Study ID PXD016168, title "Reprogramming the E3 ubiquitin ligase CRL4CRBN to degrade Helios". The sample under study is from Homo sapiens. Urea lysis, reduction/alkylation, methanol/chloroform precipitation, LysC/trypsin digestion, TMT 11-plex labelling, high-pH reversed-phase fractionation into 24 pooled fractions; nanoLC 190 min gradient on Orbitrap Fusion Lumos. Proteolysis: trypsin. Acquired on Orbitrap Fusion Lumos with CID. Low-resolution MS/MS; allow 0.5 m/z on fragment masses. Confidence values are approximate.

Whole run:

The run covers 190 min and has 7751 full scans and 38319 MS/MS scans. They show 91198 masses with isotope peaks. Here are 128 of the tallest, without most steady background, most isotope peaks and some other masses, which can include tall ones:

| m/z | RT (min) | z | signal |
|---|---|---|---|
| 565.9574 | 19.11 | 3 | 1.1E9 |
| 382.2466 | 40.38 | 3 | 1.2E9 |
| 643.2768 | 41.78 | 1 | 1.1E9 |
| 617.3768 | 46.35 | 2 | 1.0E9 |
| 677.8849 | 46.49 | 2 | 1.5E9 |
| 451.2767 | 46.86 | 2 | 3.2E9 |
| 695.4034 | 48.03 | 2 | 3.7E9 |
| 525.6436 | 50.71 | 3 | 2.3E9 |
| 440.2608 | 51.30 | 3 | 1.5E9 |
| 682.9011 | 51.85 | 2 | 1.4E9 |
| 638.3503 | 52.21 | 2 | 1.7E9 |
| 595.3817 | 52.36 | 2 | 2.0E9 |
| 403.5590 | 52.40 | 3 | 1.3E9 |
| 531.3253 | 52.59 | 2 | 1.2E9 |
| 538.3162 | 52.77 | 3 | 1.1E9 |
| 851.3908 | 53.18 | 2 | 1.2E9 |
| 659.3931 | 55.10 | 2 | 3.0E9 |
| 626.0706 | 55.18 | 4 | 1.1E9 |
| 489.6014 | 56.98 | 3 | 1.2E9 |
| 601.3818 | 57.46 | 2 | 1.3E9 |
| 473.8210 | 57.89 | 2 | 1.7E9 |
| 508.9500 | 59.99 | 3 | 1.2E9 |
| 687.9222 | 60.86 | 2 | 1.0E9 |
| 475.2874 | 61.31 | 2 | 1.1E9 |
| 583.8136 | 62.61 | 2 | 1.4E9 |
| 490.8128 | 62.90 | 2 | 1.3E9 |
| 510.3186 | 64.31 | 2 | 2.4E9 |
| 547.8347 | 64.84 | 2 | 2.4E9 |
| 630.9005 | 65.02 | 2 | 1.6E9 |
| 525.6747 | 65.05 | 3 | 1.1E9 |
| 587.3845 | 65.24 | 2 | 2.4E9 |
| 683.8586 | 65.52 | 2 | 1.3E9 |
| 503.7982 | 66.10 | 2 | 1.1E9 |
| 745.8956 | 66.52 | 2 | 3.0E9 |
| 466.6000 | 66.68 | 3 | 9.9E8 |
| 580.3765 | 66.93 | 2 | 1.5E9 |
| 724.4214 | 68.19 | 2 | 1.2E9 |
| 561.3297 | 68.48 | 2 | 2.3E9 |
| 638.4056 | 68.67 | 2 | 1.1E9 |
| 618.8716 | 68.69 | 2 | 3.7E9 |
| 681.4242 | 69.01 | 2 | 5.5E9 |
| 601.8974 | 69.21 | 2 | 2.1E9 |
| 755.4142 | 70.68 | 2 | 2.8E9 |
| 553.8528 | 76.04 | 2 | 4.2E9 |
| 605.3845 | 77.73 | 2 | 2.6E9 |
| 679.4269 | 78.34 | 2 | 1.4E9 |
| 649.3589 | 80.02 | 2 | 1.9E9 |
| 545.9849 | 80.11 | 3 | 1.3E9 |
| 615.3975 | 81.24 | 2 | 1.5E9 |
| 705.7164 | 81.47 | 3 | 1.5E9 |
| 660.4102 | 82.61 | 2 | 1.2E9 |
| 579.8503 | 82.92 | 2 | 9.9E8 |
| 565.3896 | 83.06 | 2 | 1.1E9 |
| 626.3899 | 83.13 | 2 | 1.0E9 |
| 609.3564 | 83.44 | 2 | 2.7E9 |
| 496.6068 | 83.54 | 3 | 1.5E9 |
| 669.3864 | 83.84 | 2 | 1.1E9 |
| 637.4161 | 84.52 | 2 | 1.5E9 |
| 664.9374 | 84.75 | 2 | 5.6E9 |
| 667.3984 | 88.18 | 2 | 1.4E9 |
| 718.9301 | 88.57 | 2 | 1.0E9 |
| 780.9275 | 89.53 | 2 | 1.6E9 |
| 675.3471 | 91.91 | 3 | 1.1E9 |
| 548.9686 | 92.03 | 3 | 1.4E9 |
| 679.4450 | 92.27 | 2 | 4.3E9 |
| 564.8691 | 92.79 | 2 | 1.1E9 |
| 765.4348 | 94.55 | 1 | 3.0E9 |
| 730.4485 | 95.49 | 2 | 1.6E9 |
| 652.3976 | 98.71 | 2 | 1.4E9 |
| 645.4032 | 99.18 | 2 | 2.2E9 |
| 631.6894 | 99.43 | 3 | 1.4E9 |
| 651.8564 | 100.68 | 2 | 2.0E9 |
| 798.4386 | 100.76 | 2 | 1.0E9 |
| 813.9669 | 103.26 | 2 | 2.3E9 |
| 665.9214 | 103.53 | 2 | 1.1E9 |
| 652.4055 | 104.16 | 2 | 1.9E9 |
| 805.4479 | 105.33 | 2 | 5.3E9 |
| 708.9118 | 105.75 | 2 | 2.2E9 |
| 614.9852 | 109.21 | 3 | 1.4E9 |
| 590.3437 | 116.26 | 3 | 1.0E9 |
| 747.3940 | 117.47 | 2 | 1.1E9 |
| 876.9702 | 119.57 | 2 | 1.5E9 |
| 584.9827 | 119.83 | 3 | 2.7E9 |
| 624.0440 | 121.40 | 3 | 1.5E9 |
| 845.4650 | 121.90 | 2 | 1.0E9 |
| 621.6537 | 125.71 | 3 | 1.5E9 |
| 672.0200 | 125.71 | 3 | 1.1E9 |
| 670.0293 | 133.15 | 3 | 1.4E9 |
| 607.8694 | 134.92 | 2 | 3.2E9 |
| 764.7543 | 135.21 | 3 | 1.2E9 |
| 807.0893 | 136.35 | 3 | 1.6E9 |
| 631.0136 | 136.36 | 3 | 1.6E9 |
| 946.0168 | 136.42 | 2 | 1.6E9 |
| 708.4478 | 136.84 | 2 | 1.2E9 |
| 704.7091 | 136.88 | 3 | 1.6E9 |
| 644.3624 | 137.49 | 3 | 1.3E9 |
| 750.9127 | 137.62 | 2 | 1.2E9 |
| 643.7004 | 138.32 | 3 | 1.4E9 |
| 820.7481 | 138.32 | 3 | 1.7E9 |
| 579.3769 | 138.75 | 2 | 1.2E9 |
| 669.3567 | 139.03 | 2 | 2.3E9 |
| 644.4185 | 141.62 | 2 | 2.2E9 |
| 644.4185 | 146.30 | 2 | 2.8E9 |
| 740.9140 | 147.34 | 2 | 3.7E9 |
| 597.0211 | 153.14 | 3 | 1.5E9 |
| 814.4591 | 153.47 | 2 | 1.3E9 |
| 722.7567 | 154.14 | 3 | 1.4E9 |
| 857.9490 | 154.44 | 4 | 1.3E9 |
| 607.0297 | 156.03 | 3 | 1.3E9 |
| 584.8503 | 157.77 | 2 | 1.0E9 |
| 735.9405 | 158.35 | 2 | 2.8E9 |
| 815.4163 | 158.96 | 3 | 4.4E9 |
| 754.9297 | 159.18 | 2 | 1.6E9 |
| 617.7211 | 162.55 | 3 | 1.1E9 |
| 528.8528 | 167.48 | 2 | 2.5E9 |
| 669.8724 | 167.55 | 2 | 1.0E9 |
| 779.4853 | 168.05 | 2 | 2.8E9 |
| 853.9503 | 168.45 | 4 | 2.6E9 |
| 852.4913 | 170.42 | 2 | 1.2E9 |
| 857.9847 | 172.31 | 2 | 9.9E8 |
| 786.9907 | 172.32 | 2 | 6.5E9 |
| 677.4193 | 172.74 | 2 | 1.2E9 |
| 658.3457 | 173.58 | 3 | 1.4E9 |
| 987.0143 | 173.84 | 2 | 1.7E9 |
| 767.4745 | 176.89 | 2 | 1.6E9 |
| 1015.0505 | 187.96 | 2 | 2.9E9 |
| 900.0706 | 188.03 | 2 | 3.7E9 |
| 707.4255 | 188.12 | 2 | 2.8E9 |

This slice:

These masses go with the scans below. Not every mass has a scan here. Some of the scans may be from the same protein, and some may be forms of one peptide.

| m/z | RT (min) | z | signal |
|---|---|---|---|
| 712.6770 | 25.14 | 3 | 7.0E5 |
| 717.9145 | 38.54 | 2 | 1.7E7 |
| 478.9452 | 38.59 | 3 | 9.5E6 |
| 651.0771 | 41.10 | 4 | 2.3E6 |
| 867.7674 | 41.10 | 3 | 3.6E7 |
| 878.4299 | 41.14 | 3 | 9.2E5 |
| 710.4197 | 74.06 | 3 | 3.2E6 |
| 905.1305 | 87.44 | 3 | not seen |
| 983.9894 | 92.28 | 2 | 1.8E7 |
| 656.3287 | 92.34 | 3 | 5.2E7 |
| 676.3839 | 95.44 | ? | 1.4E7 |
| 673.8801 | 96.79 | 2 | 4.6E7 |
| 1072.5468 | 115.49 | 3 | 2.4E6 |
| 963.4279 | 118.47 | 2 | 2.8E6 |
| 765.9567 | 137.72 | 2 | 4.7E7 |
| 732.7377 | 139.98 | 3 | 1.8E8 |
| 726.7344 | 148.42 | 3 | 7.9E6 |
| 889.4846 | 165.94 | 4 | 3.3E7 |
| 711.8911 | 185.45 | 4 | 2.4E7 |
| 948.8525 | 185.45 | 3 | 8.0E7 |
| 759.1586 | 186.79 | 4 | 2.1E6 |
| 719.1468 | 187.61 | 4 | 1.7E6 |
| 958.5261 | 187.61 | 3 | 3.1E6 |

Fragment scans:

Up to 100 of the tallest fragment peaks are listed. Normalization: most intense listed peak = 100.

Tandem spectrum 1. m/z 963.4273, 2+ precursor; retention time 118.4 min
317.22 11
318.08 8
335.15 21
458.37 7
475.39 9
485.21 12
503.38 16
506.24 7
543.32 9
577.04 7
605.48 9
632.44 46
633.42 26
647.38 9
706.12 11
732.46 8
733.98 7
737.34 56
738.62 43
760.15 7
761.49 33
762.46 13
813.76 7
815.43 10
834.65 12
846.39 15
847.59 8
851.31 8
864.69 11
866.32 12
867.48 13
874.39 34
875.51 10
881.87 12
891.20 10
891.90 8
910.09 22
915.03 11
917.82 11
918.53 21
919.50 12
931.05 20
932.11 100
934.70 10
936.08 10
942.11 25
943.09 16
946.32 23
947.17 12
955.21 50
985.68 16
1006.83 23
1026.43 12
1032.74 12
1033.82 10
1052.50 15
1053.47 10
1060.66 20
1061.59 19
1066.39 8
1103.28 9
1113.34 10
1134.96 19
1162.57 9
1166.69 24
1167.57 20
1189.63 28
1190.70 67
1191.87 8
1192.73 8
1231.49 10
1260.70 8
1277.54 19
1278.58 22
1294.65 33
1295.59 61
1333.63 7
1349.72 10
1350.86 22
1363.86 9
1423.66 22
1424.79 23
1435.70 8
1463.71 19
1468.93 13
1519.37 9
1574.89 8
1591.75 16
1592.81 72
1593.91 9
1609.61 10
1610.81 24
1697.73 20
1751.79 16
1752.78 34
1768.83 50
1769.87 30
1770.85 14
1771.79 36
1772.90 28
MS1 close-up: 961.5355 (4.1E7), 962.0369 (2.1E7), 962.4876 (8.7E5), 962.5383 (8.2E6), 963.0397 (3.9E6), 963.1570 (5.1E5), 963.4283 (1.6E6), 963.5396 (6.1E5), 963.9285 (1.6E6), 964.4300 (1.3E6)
Hits:
1. (tmt)-SWEQNWEC(cam)LEC(cam)R (prob. 0.99)
Matched peaks: y5 (737.34), b3 (632.44), b5 (874.39), y9 (1294.65), b7 (1189.63), y8 (1166.69), y10 isotope (1424.79), y10 (1423.66), y2 (335.15), b6 (1060.66), y8 isotope (1167.57), y9-17 (1277.54), b11 (1751.79), b10 (1591.75), b2 (503.38), y7 (1052.50), y6 (866.32), b1 or y2-18 (317.22), y11 (1609.61), b8 (1349.72), b5 isotope (875.51), y7 isotope (1053.47), a2 (475.39), a4 (732.46)

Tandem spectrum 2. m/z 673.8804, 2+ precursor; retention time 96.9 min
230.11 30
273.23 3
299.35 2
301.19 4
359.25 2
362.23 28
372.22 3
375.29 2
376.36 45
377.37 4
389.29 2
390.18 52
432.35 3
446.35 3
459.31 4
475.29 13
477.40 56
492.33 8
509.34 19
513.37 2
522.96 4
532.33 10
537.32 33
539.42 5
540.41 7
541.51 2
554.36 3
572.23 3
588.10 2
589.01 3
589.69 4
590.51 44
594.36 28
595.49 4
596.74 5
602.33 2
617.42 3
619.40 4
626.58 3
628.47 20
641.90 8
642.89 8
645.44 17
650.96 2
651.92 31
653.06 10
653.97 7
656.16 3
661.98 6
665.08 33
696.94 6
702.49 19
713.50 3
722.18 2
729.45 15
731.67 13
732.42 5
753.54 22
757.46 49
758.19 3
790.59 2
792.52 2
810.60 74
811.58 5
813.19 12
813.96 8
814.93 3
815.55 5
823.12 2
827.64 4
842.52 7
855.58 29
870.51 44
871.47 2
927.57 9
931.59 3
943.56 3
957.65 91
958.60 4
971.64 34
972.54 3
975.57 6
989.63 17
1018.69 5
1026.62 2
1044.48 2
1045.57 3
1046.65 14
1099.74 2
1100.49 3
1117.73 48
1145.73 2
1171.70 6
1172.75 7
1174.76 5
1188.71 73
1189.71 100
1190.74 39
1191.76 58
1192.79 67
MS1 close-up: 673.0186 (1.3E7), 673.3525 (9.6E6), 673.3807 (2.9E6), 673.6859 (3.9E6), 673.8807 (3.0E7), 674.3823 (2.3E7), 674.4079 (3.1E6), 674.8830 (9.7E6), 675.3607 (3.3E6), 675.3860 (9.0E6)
Hits:
1. (tmt)-C(cam)FGYLTK(tmt) (prob. 0.99)
Matched peaks: y6 (957.65), y5 (810.60), y2 (477.40), b1 (390.18), b4 (757.46), y1 (376.36), b5 (870.51), y3 (590.51), b6 (971.64), b2 (537.32), precursor-18^2 (665.08), b3 (594.36), a1 (362.23), y4 (753.54), a2 (509.34), a4 (729.45), a5 (842.52), y5 isotope (811.58), y6 isotope (958.60), b3 isotope (595.49), b6 isotope (972.54), a6 (943.56), b5 isotope (871.47), y5-18 (792.52)

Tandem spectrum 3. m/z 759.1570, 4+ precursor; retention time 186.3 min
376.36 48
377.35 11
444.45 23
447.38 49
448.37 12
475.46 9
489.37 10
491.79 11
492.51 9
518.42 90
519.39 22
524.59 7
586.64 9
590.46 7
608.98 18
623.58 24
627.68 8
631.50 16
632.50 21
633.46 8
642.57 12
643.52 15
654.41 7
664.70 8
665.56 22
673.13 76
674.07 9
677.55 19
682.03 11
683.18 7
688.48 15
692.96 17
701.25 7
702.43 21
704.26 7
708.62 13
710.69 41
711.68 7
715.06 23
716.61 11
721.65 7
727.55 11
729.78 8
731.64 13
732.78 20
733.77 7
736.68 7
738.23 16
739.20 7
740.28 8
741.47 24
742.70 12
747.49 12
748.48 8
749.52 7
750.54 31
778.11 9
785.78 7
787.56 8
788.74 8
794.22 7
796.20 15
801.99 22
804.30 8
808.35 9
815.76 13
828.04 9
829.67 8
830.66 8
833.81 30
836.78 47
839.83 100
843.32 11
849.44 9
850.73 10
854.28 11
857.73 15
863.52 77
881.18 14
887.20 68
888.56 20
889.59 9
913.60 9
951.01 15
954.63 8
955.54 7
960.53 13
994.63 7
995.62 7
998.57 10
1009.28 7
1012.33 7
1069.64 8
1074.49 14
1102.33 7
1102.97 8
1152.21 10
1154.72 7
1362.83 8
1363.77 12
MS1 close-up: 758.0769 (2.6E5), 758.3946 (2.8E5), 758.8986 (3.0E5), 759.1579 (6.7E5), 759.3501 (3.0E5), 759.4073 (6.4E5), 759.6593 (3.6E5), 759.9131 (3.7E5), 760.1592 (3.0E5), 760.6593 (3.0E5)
Hits:
1. (tmt)-DVPFSLC(cam)QSVGVGQNTDIQQIAAK(tmt) (prob. 0.99)
Matched peaks: y3 (518.42), y2 (447.38), y1 (376.36), y14^2 (836.78), y6^2 or b2 (444.45), y3 isotope (519.39), b6 (888.56), y9^2 (608.98), y4 (631.50), b4 (688.48), b16-18^2 (951.01), y2 isotope (448.37), a5 (747.49), y1 isotope (377.35), b6 isotope (889.59), y13^2 (808.35), b10 (1362.83)

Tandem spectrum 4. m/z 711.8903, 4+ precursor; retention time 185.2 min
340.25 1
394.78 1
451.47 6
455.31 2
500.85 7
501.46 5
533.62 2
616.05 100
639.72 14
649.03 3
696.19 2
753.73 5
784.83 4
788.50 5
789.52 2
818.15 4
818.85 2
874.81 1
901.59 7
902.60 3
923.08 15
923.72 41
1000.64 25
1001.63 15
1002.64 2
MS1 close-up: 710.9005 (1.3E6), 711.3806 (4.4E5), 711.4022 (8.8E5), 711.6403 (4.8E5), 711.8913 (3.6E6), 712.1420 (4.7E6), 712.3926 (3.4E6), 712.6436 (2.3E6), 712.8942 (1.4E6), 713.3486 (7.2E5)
Hits:
1. (tmt)-NVTEDLVPIEDIPDVHPDLQK(tmt) (prob. 0.90)
Matched peaks: y14^3 (616.05), b7 (1000.64), y14^2 (923.08), b7 isotope (1001.63), y9^2 (639.72), b6 (901.59), b6^2 (451.47), y11^2 (753.73), b5 (788.50), b12^2 (784.83), y12^2 (818.15), y15^3 (649.03), b6 isotope (902.60), y10^2 (696.19), b5 isotope (789.52)

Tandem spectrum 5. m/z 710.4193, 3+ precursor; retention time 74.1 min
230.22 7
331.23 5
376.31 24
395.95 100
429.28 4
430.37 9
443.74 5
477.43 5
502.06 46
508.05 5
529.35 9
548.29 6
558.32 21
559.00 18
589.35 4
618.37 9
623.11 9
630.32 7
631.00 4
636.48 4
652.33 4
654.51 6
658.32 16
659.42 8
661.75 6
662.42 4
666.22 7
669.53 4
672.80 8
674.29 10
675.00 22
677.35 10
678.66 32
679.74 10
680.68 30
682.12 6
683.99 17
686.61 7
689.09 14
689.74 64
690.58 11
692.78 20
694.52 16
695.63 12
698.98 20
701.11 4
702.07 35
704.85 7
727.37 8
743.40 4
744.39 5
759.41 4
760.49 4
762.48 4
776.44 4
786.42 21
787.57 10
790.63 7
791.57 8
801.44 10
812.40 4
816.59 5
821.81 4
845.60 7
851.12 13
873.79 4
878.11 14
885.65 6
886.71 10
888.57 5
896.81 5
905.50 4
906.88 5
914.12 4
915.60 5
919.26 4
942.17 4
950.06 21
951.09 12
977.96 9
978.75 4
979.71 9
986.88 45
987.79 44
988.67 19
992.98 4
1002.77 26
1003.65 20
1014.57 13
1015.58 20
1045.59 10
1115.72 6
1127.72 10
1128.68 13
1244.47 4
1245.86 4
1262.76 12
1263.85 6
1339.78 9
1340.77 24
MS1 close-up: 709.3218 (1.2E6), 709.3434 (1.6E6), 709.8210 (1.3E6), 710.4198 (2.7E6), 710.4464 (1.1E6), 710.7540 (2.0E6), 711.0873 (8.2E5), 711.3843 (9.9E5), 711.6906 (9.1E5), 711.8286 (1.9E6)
Hits:
1. (tmt)-AEVEQVELPDGK(tmt)K(tmt) (prob. 0.99)
Matched peaks: y3^2 (395.95), b11-18^2 (689.74), y5^2 (502.06), y5 (1002.77), y1 (376.31), b5 (786.42), y6^2 (558.32), b11^2 (698.98), y5 isotope (1003.65), b4 (658.32), b7 (1014.57), b8 (1127.72), y10^2 (801.44), b5 isotope (787.57), y7^2 (623.11), b2 (430.37), b3 (529.35), b10 (1339.78), b4 isotope (659.42), y3 (790.63), b6 (885.65), y6 (1115.72), y4-17 (888.57), y4 (905.50)

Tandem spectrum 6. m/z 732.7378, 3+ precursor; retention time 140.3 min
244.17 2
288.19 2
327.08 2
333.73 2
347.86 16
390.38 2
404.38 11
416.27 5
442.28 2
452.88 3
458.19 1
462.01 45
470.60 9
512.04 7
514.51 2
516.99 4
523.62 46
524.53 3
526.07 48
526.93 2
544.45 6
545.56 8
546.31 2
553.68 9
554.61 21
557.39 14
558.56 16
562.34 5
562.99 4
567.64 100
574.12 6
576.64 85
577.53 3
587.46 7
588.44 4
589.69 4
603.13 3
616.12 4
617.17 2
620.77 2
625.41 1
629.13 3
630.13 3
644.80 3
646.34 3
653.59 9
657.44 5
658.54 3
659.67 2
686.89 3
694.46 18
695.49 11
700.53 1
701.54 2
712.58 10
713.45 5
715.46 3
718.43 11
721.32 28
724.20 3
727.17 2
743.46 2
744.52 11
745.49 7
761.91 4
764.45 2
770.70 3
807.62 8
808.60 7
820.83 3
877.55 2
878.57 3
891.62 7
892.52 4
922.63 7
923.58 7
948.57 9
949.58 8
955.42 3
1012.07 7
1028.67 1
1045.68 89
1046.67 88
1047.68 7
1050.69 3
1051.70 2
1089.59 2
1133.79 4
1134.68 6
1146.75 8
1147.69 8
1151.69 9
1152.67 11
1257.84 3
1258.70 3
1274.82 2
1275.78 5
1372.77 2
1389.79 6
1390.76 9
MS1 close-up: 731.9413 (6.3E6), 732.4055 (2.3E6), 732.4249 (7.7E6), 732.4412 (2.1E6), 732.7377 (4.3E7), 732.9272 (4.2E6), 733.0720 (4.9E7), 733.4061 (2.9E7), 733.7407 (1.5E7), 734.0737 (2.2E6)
Hits:
1. (tmt)-LVDHIDQTPGFSLQQLR (prob. 0.99)
Matched peaks: b8-18^2 (567.64), y9 (1045.68), b8^2 (576.64), b7^2 (526.07), y9^2 (523.62), b6^2 (462.01), b4 (694.46), b4^2 (347.86), b3 (557.39), b5^2 (404.38), y6 (744.52), y8 (948.57), b8 (1151.69), b10^2 (653.59), b5 (807.62), y10 (1146.75), y7 (891.62), y6 isotope (745.49), b6 (922.63), b8-17 (1134.68), y12 (1389.79), y4 (544.45), y5 (657.44), y3 (416.27), y7 isotope (892.52), b7 (1050.69), y5 isotope (658.54), b7 isotope (1051.70), y11 (1274.82)

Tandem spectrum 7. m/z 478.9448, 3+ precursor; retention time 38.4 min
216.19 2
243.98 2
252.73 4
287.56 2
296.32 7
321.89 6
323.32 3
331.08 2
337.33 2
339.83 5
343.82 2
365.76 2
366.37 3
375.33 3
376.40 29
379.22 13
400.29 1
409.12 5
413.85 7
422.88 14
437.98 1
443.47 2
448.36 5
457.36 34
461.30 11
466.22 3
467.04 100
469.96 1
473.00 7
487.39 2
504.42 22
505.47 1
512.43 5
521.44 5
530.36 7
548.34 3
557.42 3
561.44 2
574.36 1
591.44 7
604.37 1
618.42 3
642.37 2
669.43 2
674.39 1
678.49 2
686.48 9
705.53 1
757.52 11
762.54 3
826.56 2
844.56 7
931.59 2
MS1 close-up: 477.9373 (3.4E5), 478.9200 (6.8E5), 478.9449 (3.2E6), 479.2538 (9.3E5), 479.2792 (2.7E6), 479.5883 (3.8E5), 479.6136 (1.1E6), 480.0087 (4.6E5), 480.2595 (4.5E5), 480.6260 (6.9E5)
Hits:
1. (tmt)-DIVEASSQK(tmt) (prob. 0.99)
Matched peaks: b7-18^2 (457.36), y1 (376.40), y2 (504.42), b6^2 (422.88), b5^2 (379.22), b5 (757.52), b4 (686.48), b8^2 (530.36), b6 (844.56), y3^2 (296.32), b6-18^2 (413.85), y3 (591.44), y4^2 (339.83), b8-18^2 (521.44), y2^2 (252.73), b3 (557.42), y5^2 (375.33), y4 (678.49), b7 (931.59), y2 isotope (505.47)

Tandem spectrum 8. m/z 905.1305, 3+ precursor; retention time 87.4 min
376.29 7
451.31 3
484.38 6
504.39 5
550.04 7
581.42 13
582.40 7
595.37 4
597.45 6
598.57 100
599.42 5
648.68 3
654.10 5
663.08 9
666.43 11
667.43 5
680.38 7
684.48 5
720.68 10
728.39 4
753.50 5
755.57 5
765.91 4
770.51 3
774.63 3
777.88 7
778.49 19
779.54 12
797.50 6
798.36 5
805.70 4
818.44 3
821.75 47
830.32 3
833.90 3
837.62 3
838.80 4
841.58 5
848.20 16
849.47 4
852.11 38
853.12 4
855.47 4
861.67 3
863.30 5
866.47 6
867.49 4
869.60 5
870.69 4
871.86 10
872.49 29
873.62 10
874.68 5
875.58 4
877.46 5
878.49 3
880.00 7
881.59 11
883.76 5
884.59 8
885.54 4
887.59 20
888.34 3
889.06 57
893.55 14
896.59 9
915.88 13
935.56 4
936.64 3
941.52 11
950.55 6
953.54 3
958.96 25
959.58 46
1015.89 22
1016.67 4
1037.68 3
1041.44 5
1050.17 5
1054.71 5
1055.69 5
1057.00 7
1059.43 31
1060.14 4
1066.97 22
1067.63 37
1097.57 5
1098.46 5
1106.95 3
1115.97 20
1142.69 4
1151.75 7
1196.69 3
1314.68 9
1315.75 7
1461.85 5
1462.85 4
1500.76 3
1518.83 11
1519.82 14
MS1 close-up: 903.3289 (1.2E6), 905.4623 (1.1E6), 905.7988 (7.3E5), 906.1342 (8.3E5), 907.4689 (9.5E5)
Hits:
1. VAELALSLSSTSDDEPPSSVSHGAK(tmt) (prob. 0.99)
Matched peaks: y10^2 (598.57), y14^2 (821.75), y19^2 (1059.43), y17^2 (958.96), y18^2 (1015.89), y20^2 (1115.97), b17-18^2 (848.20), y16^2 (915.88), b7-18 (666.43), b15 (1518.83), y12^2 (720.68), y15^2 (871.86), y7-18 (896.59), y11^2 (663.08), b9 (884.59), y1 (376.29), y13^2 (777.88), b5 (484.38), b6 (597.45), b8 (797.50), b7-18 isotope (667.43), y9 (1098.46), y3 (504.39), b7 (684.48), b9 isotope (885.54), y5 (728.39), b10-18 (953.54)

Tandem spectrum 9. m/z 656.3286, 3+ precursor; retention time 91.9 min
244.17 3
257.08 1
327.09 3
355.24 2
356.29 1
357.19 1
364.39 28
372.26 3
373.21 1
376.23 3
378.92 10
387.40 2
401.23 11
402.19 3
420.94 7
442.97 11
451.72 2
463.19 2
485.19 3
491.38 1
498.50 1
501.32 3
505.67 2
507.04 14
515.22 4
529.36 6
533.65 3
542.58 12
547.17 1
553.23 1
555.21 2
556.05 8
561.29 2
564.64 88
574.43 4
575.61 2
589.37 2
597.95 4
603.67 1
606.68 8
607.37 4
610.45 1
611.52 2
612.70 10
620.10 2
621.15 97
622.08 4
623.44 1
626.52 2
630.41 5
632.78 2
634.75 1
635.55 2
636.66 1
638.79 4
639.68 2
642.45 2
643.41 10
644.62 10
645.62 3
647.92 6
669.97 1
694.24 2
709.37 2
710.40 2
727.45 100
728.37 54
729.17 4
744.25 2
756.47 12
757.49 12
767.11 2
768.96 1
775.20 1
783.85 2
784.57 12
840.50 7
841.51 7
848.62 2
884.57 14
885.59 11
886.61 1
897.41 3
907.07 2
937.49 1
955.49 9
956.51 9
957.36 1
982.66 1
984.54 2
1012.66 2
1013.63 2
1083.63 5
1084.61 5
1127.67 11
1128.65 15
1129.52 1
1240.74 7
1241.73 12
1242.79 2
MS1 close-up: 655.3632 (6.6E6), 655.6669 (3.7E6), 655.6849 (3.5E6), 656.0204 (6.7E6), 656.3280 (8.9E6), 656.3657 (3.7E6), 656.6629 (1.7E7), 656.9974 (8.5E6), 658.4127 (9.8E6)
Hits:
1. (tmt)-YSYLQQDLPDNPER (prob. 0.99)
Matched peaks: y6 (727.45), b8^2 (621.15), b7^2 (564.64), y6 isotope (728.37), y6^2 (364.39), b6^2 (507.04), b5 (884.57), b4 (756.47), y9^2 (542.58), y3 (401.23), b5^2 (442.97), b7 (1127.67), b3 (643.41), b4^2 (378.92), y8 (955.49), y10^2 (606.68), y7 (840.50), y7^2 (420.94), b8 (1240.74), y9 (1083.63), y5 (630.41), y4 (515.22), y3 isotope (402.19), y6-17 (710.40)

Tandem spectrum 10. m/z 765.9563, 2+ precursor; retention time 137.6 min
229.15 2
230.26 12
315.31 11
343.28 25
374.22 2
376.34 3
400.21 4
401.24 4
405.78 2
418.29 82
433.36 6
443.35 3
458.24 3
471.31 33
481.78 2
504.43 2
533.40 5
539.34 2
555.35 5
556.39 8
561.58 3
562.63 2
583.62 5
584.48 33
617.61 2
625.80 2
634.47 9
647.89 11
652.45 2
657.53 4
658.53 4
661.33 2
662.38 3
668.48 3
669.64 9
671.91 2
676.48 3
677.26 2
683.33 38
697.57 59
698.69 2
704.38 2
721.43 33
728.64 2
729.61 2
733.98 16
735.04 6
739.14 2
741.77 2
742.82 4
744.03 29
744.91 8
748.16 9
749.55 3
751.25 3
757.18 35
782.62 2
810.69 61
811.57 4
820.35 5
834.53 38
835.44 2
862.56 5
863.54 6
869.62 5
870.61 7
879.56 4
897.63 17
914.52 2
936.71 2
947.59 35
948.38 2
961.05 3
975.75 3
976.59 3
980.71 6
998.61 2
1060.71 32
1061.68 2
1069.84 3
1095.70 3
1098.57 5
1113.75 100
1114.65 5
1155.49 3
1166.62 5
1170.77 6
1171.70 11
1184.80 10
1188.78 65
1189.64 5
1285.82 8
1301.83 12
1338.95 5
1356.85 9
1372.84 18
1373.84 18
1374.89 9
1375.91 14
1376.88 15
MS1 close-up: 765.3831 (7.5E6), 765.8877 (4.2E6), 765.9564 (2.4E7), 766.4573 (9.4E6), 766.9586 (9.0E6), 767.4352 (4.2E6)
Hits:
1. (tmt)-IQLLISTDATAR (prob. 0.99)
Matched peaks: b8 (1113.75), y4 (418.29), y11 (1188.78), b5 (810.69), b4 (697.57), y8 (834.53), y9 (947.59), precursor-18^2 (757.18), b2 (471.31), b3 (584.48), y7 (721.43), y10 (1060.71), b1 (343.28), b6 (897.63), a1 (315.31), y11-17 (1171.70), b9 (1184.80), a4 (669.64), y6 (634.47), b11 (1356.85), b10 (1285.82), a3 (556.39), y11-18 (1170.77), b7-18 (980.71), b8 isotope (1114.65), b11-18 (1338.95), y11 isotope (1189.64), y5 (533.40), b5 isotope (811.57), y4-18 (400.21), b8-18 (1095.70), a2 (443.35), a5 (782.62), y10 isotope (1061.68), b4 isotope (698.69), y7-17 (704.38), y8 isotope (835.44)

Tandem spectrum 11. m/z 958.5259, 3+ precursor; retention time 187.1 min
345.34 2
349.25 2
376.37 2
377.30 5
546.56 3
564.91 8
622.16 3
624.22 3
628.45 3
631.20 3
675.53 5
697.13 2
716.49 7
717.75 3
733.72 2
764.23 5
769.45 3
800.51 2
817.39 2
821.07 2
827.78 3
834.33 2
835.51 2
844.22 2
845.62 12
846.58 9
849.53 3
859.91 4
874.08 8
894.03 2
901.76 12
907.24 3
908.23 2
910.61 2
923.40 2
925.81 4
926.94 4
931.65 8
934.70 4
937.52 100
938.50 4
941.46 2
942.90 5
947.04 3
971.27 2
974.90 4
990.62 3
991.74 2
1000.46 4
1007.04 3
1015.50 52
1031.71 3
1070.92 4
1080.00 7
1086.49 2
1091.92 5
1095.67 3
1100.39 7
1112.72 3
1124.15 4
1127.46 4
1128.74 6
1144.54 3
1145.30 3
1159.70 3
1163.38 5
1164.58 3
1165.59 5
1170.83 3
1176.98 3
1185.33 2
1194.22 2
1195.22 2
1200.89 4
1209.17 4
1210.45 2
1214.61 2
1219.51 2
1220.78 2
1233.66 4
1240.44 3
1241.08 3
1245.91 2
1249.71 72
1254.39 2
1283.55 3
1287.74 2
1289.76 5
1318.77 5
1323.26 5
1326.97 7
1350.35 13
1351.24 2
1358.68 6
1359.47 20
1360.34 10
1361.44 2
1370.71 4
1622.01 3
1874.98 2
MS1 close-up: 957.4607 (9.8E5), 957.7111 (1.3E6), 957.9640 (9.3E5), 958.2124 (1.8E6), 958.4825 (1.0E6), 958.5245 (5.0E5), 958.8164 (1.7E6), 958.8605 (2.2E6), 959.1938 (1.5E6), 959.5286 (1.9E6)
Hits:
1. (tmt)-FPLEEPGPRPLPWPPGSDEVAK(tmt) (prob. 0.99)
Matched peaks: y17^2 (1015.50), b5 (845.62), y9^2 (564.91), b18^2 (1100.39), b4 (716.49), y9 (1128.74), y4 (675.53), b1 (377.30), y7 (934.70), y20^2 (1200.89), y8 (1031.71), y13 (1622.01), y3 (546.56), y1 (376.37)

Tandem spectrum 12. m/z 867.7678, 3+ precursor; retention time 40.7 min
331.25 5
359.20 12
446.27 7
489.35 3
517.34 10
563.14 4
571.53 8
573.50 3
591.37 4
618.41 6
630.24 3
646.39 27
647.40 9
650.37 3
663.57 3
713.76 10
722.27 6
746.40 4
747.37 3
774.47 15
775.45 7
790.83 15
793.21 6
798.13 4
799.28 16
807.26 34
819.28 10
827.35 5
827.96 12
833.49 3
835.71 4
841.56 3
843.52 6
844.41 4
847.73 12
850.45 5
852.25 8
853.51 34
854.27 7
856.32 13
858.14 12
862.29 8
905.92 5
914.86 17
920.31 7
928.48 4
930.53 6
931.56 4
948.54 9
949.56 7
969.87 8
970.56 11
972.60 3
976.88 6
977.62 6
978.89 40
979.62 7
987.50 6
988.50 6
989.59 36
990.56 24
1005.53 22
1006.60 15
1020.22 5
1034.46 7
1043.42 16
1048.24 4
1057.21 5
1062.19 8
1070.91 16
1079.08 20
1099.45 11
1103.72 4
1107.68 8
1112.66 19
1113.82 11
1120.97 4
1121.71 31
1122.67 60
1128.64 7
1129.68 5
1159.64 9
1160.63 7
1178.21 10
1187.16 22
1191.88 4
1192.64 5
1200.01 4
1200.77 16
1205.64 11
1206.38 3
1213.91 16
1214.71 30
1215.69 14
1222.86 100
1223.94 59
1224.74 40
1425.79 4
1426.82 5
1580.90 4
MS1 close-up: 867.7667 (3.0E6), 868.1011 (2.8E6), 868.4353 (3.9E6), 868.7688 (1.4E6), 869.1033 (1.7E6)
Hits:
1. (tmt)-ESAEQSSGPGPSLRPQNSTTWR (prob. 0.99)
Matched peaks: y18^2 (978.89), y8 (989.59), b14^2 (807.26), b4 (646.39), y8 isotope (990.56), b8 (1005.53), y17^2 (914.86), y19^2 (1043.42), b19^2 (1070.91), y14^2 (799.28), b8 isotope (1006.60), b5 (774.47), b1 (359.20), b3 (517.34), b7 (948.54), b10 (1159.64), b4 isotope (647.40), y9-17 (1128.64), b10 isotope (1160.63), b7 isotope (949.56), b2 (446.27), b5 isotope (775.45), b8-18 (987.50), b6-18 (843.52), b7-18 (930.53), y9-17 isotope (1129.68), b18^2 (1020.22), a1 (331.25), y8-17 (972.60), y5 (650.37), a3 (489.35)

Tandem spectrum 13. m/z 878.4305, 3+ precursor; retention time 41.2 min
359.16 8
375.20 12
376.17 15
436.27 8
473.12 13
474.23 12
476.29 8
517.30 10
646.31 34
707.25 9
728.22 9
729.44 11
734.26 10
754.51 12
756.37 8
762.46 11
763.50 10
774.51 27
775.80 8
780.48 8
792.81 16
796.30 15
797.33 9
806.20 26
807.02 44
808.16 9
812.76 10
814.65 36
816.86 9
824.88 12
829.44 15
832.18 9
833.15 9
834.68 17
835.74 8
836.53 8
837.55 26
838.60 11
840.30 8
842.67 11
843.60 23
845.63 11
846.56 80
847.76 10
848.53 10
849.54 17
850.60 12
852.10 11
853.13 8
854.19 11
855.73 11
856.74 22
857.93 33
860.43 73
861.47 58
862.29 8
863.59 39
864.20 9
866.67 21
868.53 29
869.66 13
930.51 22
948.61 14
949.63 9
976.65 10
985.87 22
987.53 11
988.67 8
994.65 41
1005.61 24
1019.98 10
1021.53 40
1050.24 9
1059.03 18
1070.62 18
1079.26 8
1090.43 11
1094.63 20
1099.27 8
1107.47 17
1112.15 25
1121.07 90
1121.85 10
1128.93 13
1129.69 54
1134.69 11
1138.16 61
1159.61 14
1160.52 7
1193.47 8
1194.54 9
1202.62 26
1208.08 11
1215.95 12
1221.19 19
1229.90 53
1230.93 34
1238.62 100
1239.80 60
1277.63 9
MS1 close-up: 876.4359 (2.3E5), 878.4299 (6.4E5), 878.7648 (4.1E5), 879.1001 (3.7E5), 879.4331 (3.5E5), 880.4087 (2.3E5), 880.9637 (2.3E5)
Relative to scan 12, this peptide measures about 31.99 Da heavier. The peaks in common include that scan's b4, b5, b7, b8, b10, b14^2, b18^2 and b19^2. Shifted by that mass, divided by the ion's charge: that scan's y8 to 1021.53, y18^2 to 994.65, y19^2 to 1059.03.
Hits:
1. (tmt)-ESAEQSSGPGPSLRPQNSTTW(diox)R (prob. 0.90)
Matched peaks: b20^2 (1121.07), b15-18^2 (846.56), y21^2 (1138.16), b21^2 (1229.90), b14^2 (807.02), y18^2 (994.65), y8 (1021.53), b4 (646.31), b5 (774.51), b8 (1005.61), y15^2 (843.60), y17^2 or b7-18 (930.51), y20^2 (1094.63), b19^2 (1070.62), y19^2 (1059.03), y6 (796.30), b10 (1159.61), b7 (948.61), y2-18 (375.20), b8-18 (987.53), b15^2 (855.73), b18^2 (1019.98), b3 (517.30), b17^2 (976.65), y6 isotope (797.33), b7 isotope (949.63), b1 (359.16), y3-18 (476.29), b8-18 isotope (988.67)

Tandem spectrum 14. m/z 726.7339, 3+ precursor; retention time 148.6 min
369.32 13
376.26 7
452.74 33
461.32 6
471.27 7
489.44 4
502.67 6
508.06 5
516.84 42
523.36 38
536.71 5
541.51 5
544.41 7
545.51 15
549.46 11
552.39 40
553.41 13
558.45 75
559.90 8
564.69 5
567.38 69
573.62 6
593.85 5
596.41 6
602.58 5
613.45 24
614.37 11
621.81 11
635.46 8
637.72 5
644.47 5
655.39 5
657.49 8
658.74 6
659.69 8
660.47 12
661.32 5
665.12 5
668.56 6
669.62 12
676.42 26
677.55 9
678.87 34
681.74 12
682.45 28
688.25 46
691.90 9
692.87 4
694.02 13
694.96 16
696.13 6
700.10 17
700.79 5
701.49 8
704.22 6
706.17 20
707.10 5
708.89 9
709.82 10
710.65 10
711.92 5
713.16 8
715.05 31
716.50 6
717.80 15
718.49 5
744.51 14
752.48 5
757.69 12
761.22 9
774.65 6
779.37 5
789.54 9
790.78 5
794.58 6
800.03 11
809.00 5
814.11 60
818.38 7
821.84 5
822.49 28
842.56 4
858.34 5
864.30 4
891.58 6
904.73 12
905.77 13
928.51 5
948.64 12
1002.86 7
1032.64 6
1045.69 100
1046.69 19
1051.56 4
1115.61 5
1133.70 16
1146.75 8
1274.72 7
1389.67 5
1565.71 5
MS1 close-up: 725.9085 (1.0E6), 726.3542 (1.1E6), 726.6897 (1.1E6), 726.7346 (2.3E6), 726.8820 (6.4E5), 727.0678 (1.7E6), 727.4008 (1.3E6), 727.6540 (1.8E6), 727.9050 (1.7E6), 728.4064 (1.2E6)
Compared with scan 6, the neutral mass is about 18.01 Da lighter. Shared peaks include scan 6's y6, y7, y8, y9, y9^2, y10, y11 and y12. Moved by the same mass, divided by the ion's charge: that scan's b4 to 676.42, b5 to 789.54, b6 to 904.73, b6^2 to 452.74, b7 to 1032.64.
Hits:
1. (tmt)-LVD(-h2o)HIDQTPGFSLQQLR (prob. 0.80)
2. anything else (prob. 0.20)
Matched peaks: y9 (1045.69), b8-18^2 (558.45), b8^2 (567.38), b7^2 (516.84), y9^2 (523.36), b6^2 (452.74), b4 (676.42), y9 isotope (1046.69), b8 (1133.70), b11^2 (717.80), y6 (744.51), b6 (904.73), y8 (948.64), b5 (789.54), b11-18^2 (708.89), b4 isotope (677.55), y10 (1146.75), y5 (657.49), y4 (544.41), y11 (1274.72), y7 (891.58), b7 (1032.64), b10^2 (644.47), y12 (1389.67)

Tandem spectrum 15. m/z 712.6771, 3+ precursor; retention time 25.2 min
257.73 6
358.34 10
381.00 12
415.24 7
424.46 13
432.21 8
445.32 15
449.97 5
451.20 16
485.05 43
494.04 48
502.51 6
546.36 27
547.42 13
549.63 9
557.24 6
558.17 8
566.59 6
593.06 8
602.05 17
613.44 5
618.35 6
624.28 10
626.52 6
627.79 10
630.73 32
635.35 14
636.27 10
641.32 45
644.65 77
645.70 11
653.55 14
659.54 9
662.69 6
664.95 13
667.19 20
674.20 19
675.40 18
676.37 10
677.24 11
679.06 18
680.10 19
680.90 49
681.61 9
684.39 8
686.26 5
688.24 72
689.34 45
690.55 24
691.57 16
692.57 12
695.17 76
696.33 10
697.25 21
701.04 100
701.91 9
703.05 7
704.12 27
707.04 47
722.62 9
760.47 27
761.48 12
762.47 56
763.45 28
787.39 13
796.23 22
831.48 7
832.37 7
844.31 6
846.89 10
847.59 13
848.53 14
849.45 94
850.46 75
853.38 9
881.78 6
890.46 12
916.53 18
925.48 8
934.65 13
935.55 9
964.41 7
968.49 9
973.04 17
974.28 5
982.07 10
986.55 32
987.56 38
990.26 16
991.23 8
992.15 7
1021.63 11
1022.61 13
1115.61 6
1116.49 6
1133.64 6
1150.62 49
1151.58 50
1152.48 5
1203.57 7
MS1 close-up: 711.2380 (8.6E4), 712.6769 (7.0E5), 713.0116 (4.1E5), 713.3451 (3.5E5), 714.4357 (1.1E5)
Hits:
1. (tmt)-QSPFASSSEHSSENGSLR (prob. 0.99)
Matched peaks: y8 (849.45), b10^2 (644.65), b11^2 (688.24), y7 (762.47), b9 (1150.62), y9^2 (494.04), precursor-18^3 (707.04), y9 (986.55), y7 isotope (763.45), y5 (546.36), b5 (760.47), b13^2 (796.23), y6 (675.40), b11-18^2 (679.06), y11^2 (602.05), b2 (445.32), b10-18^2 (635.35), b6 (847.59), b7 (934.65), y5 isotope (547.42), b5 isotope (761.48), b8 (1021.63), y6 isotope (676.37), b1 (358.34), b7 isotope (935.55), y4 (432.21), y8-18 (831.48), y4-17 (415.24), y10 (1115.61), b9-17 (1133.64)

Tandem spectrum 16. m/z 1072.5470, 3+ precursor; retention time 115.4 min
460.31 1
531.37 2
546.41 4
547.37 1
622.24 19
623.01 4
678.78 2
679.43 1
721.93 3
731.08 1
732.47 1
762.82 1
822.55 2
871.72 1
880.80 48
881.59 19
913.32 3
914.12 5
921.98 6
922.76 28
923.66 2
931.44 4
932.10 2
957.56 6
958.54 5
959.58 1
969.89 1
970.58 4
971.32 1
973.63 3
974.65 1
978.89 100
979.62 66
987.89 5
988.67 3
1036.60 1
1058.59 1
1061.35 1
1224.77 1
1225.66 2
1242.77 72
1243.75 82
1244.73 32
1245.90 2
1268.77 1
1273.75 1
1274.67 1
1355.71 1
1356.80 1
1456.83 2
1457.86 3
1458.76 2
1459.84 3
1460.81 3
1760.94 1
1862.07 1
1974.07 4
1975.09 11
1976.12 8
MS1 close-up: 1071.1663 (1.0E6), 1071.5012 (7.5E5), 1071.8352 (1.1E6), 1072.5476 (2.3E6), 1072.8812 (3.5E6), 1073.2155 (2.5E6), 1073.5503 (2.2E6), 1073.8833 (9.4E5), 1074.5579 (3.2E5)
Hits:
1. (tmt)-TEAPESEVSNSVSNVTIPSTPQSVGVNTR (prob. 0.90)
Matched peaks: b17-18^2 (978.89), y12 (1242.77), b15^2 (880.80), y12^2 (622.24), b16-18^2 (921.98), y9 (957.56), b17^2 (987.89), b17 (1974.07), y5 (546.41), b7 (973.63), b12 (1459.84), b3 (531.37), y12-17 (1225.66), y14 (1456.83), y5 isotope (547.37), b7 isotope (974.65), y7 (732.47), b10 (1273.75), b10 isotope (1274.67), b2 (460.31)

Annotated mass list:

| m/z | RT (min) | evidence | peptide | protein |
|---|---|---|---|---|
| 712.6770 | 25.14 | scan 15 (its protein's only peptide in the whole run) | (tmt)-QSPFASSSEHSSENGSLR | BCL11A (rests on one peptide) |
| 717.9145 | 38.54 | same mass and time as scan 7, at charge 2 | (tmt)-DIVEASSQK(tmt) | CMTR1 |
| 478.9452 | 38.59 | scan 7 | (tmt)-DIVEASSQK(tmt) | CMTR1 |
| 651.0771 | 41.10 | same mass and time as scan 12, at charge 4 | (tmt)-ESAEQSSGPGPSLRPQNSTTWR | PRRC2A |
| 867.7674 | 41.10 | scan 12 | (tmt)-ESAEQSSGPGPSLRPQNSTTWR | PRRC2A |
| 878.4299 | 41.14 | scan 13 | (tmt)-ESAEQSSGPGPSLRPQNSTTW(diox)R | PRRC2A |
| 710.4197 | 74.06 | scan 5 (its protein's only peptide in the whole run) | (tmt)-AEVEQVELPDGK(tmt)K(tmt) | RBM28 (rests on one peptide) |
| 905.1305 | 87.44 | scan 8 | VAELALSLSSTSDDEPPSSVSHGAK(tmt) | CMTR1 |
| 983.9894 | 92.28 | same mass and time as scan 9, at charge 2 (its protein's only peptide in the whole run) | (tmt)-YSYLQQDLPDNPER | TRIM27 (rests on one peptide) |
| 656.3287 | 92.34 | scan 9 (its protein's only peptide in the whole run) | (tmt)-YSYLQQDLPDNPER | TRIM27 (rests on one peptide) |
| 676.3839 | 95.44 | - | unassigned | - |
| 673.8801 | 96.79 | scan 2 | (tmt)-C(cam)FGYLTK(tmt) | HDAC4 |
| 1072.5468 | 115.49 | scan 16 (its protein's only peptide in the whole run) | (tmt)-TEAPESEVSNSVSNVTIPSTPQSVGVNTR | SETD5 (rests on one peptide) |
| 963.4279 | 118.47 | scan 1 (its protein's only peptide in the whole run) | (tmt)-SWEQNWEC(cam)LEC(cam)R | G2E3 (rests on one peptide) |
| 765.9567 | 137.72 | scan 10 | (tmt)-IQLLISTDATAR | DDX51 |
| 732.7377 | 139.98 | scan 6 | (tmt)-LVDHIDQTPGFSLQQLR | DDX51 |
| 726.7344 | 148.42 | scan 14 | (tmt)-LVD(-h2o)HIDQTPGFSLQQLR (uncertain) | DDX51, if the peptide is right |
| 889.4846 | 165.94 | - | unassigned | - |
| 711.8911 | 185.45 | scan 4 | (tmt)-NVTEDLVPIEDIPDVHPDLQK(tmt) | DDX51 |
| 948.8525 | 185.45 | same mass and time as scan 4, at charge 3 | (tmt)-NVTEDLVPIEDIPDVHPDLQK(tmt) | DDX51 |
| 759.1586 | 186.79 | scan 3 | (tmt)-DVPFSLC(cam)QSVGVGQNTDIQQIAAK(tmt) | TGIF1 |
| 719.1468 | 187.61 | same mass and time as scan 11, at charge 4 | (tmt)-FPLEEPGPRPLPWPPGSDEVAK(tmt) | PRRC2A |
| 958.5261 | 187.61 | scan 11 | (tmt)-FPLEEPGPRPLPWPPGSDEVAK(tmt) | PRRC2A |

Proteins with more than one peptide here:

- Scans 4, 6 and 10: 3 peptides of ATP-dependent RNA helicase DDX51 (DDX51, Q8N8A6). These scans cover residues 191-211, 350-366 and 556-567 of its 666 residues. Scan 14 may belong here too.
- Scans 7 and 8: 2 peptides of Cap-specific mRNA (nucleoside-2'-O-)-methyltransferase 1 (CMTR1, Q8N1G2). These scans cover residues 20-44 and 115-123 of its 835 residues.
- Scans 11, 12 and 13: 2 peptides of Protein PRRC2A (PRRC2A, P48634). These scans cover residues 187-208 and 854-875 of its 2157 residues.